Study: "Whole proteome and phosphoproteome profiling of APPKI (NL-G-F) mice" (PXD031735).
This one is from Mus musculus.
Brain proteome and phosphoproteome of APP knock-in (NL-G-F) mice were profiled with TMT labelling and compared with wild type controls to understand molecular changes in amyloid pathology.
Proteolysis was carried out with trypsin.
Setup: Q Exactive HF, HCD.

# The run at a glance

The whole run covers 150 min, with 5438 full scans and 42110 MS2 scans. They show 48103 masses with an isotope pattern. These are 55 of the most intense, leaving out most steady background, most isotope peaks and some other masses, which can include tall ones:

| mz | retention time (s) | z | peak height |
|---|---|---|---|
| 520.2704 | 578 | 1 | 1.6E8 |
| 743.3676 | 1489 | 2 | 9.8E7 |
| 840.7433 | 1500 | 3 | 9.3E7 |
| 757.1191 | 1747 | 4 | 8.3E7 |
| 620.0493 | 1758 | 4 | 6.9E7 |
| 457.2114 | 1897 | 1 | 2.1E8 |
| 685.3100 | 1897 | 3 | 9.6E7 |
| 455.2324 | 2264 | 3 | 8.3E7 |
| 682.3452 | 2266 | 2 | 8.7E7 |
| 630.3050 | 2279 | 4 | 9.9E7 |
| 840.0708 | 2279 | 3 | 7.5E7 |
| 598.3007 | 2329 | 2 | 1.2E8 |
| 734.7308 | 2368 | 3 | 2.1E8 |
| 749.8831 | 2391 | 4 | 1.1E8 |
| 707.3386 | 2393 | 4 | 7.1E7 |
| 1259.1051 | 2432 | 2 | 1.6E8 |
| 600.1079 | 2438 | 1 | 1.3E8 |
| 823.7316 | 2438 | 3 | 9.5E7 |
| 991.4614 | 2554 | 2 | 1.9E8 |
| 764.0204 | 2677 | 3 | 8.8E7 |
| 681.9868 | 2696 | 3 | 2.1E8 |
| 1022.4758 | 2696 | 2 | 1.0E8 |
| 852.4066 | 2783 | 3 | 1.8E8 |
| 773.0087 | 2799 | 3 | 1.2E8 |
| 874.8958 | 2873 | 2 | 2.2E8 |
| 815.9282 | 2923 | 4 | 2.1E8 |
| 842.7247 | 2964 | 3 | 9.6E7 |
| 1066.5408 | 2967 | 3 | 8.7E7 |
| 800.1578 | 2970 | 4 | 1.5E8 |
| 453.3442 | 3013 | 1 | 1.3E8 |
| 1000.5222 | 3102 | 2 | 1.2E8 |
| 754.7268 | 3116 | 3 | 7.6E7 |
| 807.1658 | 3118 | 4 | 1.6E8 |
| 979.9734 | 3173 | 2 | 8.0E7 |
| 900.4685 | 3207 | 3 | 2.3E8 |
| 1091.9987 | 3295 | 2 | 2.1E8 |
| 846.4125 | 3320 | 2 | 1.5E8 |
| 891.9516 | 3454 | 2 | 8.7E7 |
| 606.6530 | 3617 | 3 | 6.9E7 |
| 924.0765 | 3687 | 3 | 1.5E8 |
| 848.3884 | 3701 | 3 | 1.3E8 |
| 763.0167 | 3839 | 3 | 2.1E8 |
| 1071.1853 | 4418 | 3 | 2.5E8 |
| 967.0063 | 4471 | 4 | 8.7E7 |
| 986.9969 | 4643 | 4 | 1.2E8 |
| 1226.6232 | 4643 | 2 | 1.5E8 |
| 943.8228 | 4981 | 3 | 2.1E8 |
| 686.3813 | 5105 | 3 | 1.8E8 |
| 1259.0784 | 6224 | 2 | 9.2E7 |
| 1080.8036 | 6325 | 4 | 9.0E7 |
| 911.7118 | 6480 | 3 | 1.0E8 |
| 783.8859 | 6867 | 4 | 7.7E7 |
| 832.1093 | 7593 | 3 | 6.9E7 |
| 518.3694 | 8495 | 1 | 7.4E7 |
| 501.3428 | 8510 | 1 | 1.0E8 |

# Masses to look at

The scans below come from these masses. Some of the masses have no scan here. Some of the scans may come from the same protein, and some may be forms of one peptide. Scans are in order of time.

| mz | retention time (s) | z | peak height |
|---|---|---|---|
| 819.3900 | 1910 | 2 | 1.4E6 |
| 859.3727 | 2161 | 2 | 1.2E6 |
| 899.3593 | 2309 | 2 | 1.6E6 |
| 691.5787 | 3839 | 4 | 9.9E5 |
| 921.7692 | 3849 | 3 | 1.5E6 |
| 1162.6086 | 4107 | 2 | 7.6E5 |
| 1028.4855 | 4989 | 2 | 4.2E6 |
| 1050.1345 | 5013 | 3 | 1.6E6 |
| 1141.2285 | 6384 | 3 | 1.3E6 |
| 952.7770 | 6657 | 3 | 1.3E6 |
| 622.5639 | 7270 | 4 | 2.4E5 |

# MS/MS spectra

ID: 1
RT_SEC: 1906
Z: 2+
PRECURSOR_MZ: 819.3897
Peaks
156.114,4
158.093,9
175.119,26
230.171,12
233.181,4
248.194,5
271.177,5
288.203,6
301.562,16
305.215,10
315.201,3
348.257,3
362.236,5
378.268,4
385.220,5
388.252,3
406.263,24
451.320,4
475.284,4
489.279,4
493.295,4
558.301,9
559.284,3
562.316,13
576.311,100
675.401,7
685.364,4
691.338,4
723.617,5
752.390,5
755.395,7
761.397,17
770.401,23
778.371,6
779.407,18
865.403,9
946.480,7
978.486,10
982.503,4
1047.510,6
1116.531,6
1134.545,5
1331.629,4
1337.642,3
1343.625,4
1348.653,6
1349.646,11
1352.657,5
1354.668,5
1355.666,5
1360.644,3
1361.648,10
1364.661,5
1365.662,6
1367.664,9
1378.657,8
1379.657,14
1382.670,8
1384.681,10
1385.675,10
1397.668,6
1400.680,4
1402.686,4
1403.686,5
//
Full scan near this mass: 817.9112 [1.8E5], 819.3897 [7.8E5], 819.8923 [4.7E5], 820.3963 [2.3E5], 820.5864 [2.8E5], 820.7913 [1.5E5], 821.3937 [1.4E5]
Sequence: [TMTpro]-TSS[Phospho]LSSDSSNLR (prob. 0.98)
Peak labels: y1-NH3 = 158.09; y1 = 175.12; y2-NH3 = 271.18; y2 = 288.20; cleaved tag = 305.22; a1 = 378.27; y3-NH3 = 385.22; b1 = 406.26; b2-H2O = 475.28; y4 = 489.28; b2 = 493.30; y5-H2O = 558.30; y5-NH3 = 559.28; b3-H3PO4 = 562.32; y5 = 576.31; b4-H3PO4 = 675.40; y6 = 691.34; precursor-H3PO4++ = 770.40; y7 = 778.37; y8 = 865.40; y9 = 978.49; y10-H3PO4 = 1047.51; y11-H3PO4 = 1134.55

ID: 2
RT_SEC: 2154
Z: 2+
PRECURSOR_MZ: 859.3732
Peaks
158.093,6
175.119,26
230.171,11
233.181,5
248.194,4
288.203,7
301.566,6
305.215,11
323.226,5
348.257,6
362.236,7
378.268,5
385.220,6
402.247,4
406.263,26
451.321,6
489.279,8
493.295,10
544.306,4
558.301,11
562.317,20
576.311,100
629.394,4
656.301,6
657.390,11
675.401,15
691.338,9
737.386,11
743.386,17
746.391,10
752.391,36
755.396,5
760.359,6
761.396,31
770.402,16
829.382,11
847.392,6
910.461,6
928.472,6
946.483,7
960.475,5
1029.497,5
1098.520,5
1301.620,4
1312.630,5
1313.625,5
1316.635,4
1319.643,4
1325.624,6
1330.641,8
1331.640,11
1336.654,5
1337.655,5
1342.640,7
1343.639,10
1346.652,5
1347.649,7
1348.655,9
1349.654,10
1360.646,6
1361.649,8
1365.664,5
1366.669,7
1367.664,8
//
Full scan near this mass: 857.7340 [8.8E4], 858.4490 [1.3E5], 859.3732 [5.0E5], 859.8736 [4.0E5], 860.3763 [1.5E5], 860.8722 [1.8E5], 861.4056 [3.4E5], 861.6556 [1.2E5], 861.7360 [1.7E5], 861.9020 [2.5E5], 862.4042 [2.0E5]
Compared with scan 1, this peptide measures about 79.97 Da heavier. Shared peaks include scan 1's b1, b2, y1, y2, y4, y5 and y6.
Sequence: [TMTpro]-TSS[Phospho]LSS[Phospho]DSSNLR (prob. 0.85); else [TMTpro]-TSS[Phospho]LS[Phospho]SDSSNLR (prob. 0.10)
Peak labels, assuming the first: y1-NH3 = 158.09; y1 = 175.12; y2 = 288.20; cleaved tag = 305.22; a1 = 378.27; y3-NH3 = 385.22; y3 = 402.25; b1 = 406.26; y4 = 489.28; b2 = 493.30; y5-H2O = 558.30; b3-H3PO4 = 562.32; y5 = 576.31; b4-H3PO4 = 675.40; y6 = 691.34; y7-H3PO4 = 760.36; y8-H3PO4 = 847.39; y9-H3PO4 = 960.48

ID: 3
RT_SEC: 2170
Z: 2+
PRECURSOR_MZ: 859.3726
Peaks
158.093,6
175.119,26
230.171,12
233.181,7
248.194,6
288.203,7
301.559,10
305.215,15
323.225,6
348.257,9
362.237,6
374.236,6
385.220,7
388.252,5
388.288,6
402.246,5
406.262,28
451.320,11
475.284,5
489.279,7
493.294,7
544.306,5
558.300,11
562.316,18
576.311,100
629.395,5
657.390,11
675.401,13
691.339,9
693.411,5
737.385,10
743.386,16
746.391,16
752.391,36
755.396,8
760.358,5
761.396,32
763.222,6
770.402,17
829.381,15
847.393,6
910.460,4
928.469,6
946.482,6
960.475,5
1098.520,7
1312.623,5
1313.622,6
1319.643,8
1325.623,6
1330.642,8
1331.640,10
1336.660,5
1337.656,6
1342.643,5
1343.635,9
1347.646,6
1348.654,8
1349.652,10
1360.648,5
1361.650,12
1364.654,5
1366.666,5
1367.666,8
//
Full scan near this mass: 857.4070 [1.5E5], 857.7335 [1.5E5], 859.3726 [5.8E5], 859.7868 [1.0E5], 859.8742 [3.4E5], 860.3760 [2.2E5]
Same precursor as scan 2 and at about the same time. Recurring here: scan 2's b1, b2, y1, y2, y3, y4, y5 and y6.
Sequence: [TMTpro]-TSS[Phospho]LSS[Phospho]DSSNLR (prob. 0.80); else [TMTpro]-TSS[Phospho]LS[Phospho]SDSSNLR (prob. 0.10)
Peak labels, assuming the first: y1-NH3 = 158.09; y1 = 175.12; y2 = 288.20; cleaved tag = 305.22; y3-NH3 = 385.22; y3 = 402.25; b1 = 406.26; b2-H2O = 475.28; y4 = 489.28; b2 = 493.29; y5-H2O = 558.30; b3-H3PO4 = 562.32; y5 = 576.31; b4-H3PO4 = 675.40; y6 = 691.34; y7-H3PO4 = 760.36; y8-H3PO4 = 847.39; y9-H3PO4 = 960.48

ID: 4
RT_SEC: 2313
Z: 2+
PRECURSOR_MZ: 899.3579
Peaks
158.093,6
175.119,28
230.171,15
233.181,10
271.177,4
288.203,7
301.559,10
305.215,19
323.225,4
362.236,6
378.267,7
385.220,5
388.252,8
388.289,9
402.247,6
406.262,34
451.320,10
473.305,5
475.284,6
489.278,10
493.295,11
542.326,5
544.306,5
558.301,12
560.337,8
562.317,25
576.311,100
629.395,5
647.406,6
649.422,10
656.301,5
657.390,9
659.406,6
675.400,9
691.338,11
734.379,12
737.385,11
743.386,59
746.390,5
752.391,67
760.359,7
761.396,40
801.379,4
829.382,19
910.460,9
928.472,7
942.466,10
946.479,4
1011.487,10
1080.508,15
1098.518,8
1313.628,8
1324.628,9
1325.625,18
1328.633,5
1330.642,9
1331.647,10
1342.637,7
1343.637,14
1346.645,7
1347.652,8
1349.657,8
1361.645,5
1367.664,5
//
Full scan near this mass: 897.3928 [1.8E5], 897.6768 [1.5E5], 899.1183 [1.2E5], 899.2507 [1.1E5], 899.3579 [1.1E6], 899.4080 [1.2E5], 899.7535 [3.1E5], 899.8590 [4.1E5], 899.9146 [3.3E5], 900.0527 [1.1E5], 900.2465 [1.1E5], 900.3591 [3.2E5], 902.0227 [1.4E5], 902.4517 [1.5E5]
Against scan 2, this peptide measures about 79.97 Da heavier. Recurring here: scan 2's b1, b2, y1, y2, y3, y4, y5 and y6.
Sequence: [TMTpro]-TSS[Phospho]LS[Phospho]S[Phospho]DSSNLR (prob. 0.90); else [TMTpro]-TS[Phospho]SLS[Phospho]S[Phospho]DSSNLR (prob. 0.05)
Peak labels, assuming the first: y1-NH3 = 158.09; y1 = 175.12; y2-NH3 = 271.18; y2 = 288.20; cleaved tag = 305.22; a1 = 378.27; y3-NH3 = 385.22; y3 = 402.25; b1 = 406.26; b2-H2O = 475.28; y4 = 489.28; b2 = 493.30; y5-H2O = 558.30; b3-H3PO4 = 562.32; y5 = 576.31; b4-H3PO4 = 675.40; y6 = 691.34; y7-H3PO4 = 760.36

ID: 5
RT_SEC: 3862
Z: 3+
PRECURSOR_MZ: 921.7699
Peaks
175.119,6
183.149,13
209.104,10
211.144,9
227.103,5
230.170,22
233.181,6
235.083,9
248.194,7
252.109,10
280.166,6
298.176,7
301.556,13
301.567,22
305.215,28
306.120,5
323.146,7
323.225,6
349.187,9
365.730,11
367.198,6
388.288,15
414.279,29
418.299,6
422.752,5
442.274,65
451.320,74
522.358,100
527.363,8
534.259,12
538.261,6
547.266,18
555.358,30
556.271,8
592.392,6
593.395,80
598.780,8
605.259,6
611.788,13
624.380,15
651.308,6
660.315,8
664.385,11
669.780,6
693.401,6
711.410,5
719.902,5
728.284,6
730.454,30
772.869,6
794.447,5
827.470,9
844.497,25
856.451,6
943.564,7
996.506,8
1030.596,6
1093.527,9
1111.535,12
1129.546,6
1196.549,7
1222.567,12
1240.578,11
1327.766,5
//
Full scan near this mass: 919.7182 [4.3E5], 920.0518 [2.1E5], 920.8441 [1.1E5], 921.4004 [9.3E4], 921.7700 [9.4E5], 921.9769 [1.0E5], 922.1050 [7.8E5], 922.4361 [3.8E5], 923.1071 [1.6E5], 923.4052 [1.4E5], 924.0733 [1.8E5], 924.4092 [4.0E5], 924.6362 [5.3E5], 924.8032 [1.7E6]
Sequence: [TMTpro]-HLS[Phospho]STS[Phospho]DDEPLSSVNHAAK[TMTpro] (prob. 0.30); else [TMTpro]-HLSS[Phospho]TS[Phospho]DDEPLSSVNHAAK[TMTpro] (prob. 0.25); else [TMTpro]-HLSS[Phospho]T[Phospho]SDDEPLSSVNHAAK[TMTpro] (prob. 0.15); else [TMTpro]-HLS[Phospho]ST[Phospho]SDDEPLSSVNHAAK[TMTpro] (prob. 0.15)
Peak labels, assuming the first: PL-CO internal = 183.15; HA internal = 209.10; PL internal = 211.14; EP internal = 227.10; NH internal = 252.11; PLS-H2O internal = 280.17; PLS internal = 298.18; cleaved tag = 305.22; NHA internal = 323.15; y4++ = 365.73; a1 = 414.28; y5++ = 422.75; b1 = 442.27; y1 = 451.32; y2 = 522.36; a2 = 527.36; b2 = 555.36; y3 = 593.40; b8-H3PO4++ = 605.26; b3-H3PO4 = 624.38; y10++ = 664.39; b9-H3PO4++ = 669.78; b4-H3PO4 = 711.41; y11-H2O++ = 719.90; y4 = 730.45; y5-NH3 = 827.47; y5 = 844.50; y6 = 943.56; y7 = 1030.60; y10 = 1327.77

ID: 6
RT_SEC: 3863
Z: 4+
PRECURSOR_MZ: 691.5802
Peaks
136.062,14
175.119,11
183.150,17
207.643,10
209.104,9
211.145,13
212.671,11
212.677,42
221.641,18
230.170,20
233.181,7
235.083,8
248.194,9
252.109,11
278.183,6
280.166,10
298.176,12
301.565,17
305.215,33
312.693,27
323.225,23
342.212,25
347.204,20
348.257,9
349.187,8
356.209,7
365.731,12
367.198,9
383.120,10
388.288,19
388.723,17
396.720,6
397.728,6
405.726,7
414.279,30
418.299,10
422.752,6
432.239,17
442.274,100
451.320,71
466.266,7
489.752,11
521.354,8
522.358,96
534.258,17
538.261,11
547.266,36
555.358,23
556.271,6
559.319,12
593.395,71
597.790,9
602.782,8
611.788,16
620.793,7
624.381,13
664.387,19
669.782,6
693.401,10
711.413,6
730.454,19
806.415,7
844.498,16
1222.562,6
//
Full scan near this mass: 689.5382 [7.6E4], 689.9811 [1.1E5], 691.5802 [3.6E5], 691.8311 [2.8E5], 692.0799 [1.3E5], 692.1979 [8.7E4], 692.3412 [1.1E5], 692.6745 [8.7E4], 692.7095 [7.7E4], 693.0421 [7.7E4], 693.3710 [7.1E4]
Sequence: [TMTpro]-HLS[Phospho]STS[Phospho]DDEPLSSVNHAAK[TMTpro] (prob. 0.60); else [TMTpro]-HLS[Phospho]ST[Phospho]SDDEPLSSVNHAAK[TMTpro] (prob. 0.25); else [TMTpro]-HLSS[Phospho]TS[Phospho]DDEPLSSVNHAAK[TMTpro] (prob. 0.05)
Peak labels, assuming the first: PL-CO internal = 183.15; HA internal = 209.10; PL internal = 211.15; b1++ = 221.64; NH internal = 252.11; b2++ = 278.18; PLS-H2O internal = 280.17; PLS internal = 298.18; cleaved tag = 305.22; b3-H3PO4++ = 312.69; b4-H3PO4++ = 356.21; y4++ = 365.73; a1 = 414.28; y5++ = 422.75; b1 = 442.27; y1 = 451.32; y2 = 522.36; b2 = 555.36; y8++ = 559.32; y3 = 593.40; b3-H3PO4 = 624.38; y10++ = 664.39; b9-H3PO4++ = 669.78; b4-H3PO4 = 711.41; y4 = 730.45; y5 = 844.50

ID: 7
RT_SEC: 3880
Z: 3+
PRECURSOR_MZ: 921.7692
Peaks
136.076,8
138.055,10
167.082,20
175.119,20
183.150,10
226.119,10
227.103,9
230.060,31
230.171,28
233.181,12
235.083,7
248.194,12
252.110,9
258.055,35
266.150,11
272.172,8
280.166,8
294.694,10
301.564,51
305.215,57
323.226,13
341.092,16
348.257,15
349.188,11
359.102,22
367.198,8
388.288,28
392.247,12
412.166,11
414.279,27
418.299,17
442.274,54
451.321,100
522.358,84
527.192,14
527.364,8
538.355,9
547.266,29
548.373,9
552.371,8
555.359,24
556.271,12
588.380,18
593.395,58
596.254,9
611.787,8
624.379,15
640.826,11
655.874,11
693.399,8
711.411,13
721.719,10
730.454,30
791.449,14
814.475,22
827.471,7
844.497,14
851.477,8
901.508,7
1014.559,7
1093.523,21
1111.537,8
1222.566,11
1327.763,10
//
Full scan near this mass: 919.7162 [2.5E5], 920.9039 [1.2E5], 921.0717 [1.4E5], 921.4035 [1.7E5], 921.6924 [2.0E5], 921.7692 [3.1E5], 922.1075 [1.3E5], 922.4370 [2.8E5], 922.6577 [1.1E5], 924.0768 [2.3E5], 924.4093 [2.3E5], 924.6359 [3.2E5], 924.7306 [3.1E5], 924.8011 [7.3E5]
Sequence: [TMTpro]-HLSS[Phospho]TS[Phospho]DDEPLSSVNHAAK[TMTpro] (prob. 0.30); else [TMTpro]-HLS[Phospho]STS[Phospho]DDEPLSSVNHAAK[TMTpro] (prob. 0.25); else [TMTpro]-HLSST[Phospho]S[Phospho]DDEPLSSVNHAAK[TMTpro] (prob. 0.15); else [TMTpro]-HLSS[Phospho]T[Phospho]SDDEPLSSVNHAAK[TMTpro] (prob. 0.10)
Peak labels, assuming the first: cleaved tag = 305.22; a1 = 414.28; b1 = 442.27; y1 = 451.32; y2 = 522.36; a2 = 527.36; b2 = 555.36; y3 = 593.40; b3-H2O = 624.38; y10-NH3++ = 655.87; b4-H3PO4 = 711.41; y4 = 730.45; y5-NH3 = 827.47; y5 = 844.50; y10 = 1327.76

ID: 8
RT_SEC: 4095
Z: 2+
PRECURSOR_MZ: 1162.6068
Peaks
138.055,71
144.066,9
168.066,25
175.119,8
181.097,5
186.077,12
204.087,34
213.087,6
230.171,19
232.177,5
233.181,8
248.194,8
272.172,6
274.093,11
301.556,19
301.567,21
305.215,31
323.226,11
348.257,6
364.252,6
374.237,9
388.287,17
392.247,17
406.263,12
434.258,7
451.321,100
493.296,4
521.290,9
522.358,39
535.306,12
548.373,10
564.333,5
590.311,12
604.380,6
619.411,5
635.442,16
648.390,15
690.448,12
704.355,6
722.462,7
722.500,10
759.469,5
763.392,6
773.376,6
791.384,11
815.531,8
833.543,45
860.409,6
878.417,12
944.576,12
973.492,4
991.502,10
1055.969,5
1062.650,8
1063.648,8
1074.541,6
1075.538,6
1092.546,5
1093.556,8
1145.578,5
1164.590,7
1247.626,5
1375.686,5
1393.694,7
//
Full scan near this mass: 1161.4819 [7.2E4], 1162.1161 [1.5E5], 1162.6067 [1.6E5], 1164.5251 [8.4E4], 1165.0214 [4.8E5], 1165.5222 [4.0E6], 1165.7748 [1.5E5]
Sequence: [TMTpro]-SES[Phospho]NSSITATQPTLAK[TMTpro] at M+1 (prob. 0.75); else [TMTpro]-SESNS[Phospho]SITATQPTLAK[TMTpro] at M+1 (prob. 0.15); else [TMTpro]-SESNSS[Phospho]ITATQPTLAK[TMTpro] at M+1 (prob. 0.05)
Peak labels, assuming the first: cleaved tag = 305.22; a1 = 364.25; b1 = 392.25; y1 = 451.32; a2 = 493.30; b2 = 521.29; y2 = 522.36; b3-H3PO4 = 590.31; y3 = 635.44; b4-H3PO4 = 704.36; b5-H3PO4 = 791.38; y5-H2O = 815.53; y5 = 833.54; b6-H3PO4 = 878.42; y6-NH3 = 944.58; b7-H3PO4 = 991.50; y7 = 1062.65; y7 13C = 1063.65; b8-H3PO4 = 1092.55; b8-H3PO4 13C = 1093.56

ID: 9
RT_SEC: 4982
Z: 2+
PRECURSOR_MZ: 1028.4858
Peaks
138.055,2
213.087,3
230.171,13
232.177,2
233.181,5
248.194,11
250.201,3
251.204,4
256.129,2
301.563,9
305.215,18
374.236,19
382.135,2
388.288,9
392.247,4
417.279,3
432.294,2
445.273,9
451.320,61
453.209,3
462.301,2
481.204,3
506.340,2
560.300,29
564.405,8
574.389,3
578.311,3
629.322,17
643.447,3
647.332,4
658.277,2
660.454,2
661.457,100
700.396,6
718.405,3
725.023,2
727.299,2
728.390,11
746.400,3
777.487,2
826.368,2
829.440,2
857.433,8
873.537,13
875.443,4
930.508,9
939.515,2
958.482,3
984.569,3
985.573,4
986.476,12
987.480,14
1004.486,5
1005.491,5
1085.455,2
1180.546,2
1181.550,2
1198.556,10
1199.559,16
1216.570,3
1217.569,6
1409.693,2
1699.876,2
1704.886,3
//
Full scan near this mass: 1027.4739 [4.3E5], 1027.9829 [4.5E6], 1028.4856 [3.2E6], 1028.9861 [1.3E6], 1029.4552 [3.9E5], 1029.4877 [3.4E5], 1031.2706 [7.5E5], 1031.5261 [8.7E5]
Sequence: [TMTpro]-S[Phospho]ADS[Phospho]VEEPDPLK[TMTpro] at M+1 (prob. 0.99)
Peak labels: PD internal = 213.09; cleaved tag = 305.22; b2-H3PO4 = 445.27; y1 = 451.32; b3-H3PO4 = 560.30; y2 = 564.41; y3-H2O = 643.45; b3 = 658.28; y3 = 661.46; b4-H3PO4 = 727.30; b5-H3PO4 = 826.37; y5 = 873.54; y6-H2O = 984.57; y6-H2O 13C = 985.57

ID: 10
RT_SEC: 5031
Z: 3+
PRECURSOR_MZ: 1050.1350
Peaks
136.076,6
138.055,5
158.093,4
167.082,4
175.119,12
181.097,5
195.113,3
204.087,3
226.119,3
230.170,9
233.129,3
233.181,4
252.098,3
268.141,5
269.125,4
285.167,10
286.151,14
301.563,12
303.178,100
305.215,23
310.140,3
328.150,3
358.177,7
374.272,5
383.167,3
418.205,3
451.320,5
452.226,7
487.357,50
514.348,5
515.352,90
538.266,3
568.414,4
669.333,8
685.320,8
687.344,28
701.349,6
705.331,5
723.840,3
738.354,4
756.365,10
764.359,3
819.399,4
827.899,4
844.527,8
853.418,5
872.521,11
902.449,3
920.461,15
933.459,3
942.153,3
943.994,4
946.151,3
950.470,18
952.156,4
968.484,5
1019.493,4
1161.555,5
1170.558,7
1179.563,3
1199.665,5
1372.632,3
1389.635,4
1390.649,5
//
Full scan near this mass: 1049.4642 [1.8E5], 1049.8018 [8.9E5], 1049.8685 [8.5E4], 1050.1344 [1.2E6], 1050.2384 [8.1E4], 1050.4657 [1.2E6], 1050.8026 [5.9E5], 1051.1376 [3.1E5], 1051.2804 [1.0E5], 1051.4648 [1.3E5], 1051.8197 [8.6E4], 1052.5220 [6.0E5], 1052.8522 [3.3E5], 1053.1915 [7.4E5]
Sequence: [TMTpro]-FSDTSTPQNTGYLC[Carbamidomethyl]EASTLS[Phospho]PSDQR at M+2 (prob. 0.25); else [TMTpro]-FSDTST[Phospho]PQNTGYLC[Carbamidomethyl]EASTLSPSDQR at M+2 (prob. 0.05)
Peak labels, assuming the first: immonium Y = 136.08; y1-NH3 = 158.09; y1 = 175.12; y2-H2O = 285.17; y2-NH3 = 286.15; y2 = 303.18; cleaved tag = 305.22; y3 = 418.21

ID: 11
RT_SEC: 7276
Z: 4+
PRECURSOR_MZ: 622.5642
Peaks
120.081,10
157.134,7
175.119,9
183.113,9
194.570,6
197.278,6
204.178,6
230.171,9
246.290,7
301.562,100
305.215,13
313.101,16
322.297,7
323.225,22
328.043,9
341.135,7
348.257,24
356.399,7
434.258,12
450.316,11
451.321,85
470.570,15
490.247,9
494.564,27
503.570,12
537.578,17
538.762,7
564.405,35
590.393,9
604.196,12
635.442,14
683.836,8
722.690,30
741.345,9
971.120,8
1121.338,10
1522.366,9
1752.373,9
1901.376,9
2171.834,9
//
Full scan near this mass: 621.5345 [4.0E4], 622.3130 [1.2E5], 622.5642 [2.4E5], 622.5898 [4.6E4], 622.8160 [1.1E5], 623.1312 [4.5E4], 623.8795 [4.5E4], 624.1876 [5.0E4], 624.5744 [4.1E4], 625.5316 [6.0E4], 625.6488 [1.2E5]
Sequence: no confident match

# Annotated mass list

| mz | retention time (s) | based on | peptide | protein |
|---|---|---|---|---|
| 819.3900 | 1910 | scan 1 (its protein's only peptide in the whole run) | [TMTpro]-TSS[Phospho]LSSDSSNLR | Dbndd2 (rests on one peptide) |
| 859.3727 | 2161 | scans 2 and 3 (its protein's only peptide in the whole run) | [TMTpro]-TSS[Phospho]LSS[Phospho]DSSNLR (site uncertain) | Dbndd2 (rests on one peptide) |
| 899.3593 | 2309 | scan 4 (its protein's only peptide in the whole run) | [TMTpro]-TSS[Phospho]LS[Phospho]S[Phospho]DSSNLR (site uncertain) | Dbndd2 (rests on one peptide) |
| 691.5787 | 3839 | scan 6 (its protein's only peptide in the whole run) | [TMTpro]-HLS[Phospho]STS[Phospho]DDEPLSSVNHAAK[TMTpro] (site uncertain) | Cmtr1 (rests on one peptide) |
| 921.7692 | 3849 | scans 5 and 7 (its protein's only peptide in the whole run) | [TMTpro]-HLS[Phospho]STS[Phospho]DDEPLSSVNHAAK[TMTpro] (site uncertain) | Cmtr1 (rests on one peptide) |
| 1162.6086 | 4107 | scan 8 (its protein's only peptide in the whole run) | [TMTpro]-SES[Phospho]NSSITATQPTLAK[TMTpro] at M+1 (site uncertain) | Dst (rests on one peptide) |
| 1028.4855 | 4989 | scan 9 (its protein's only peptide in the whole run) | [TMTpro]-S[Phospho]ADS[Phospho]VEEPDPLK[TMTpro] at M+1 | Jcad (rests on one peptide) |
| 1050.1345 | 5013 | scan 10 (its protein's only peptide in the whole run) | [TMTpro]-FSDTSTPQNTGYLC[Carbamidomethyl]EASTLS[Phospho]PSDQR at M+2 (only a guess) | Dst, if the peptide is right (rests on one peptide) |
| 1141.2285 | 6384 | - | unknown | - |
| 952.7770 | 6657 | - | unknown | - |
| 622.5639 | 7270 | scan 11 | unknown | - |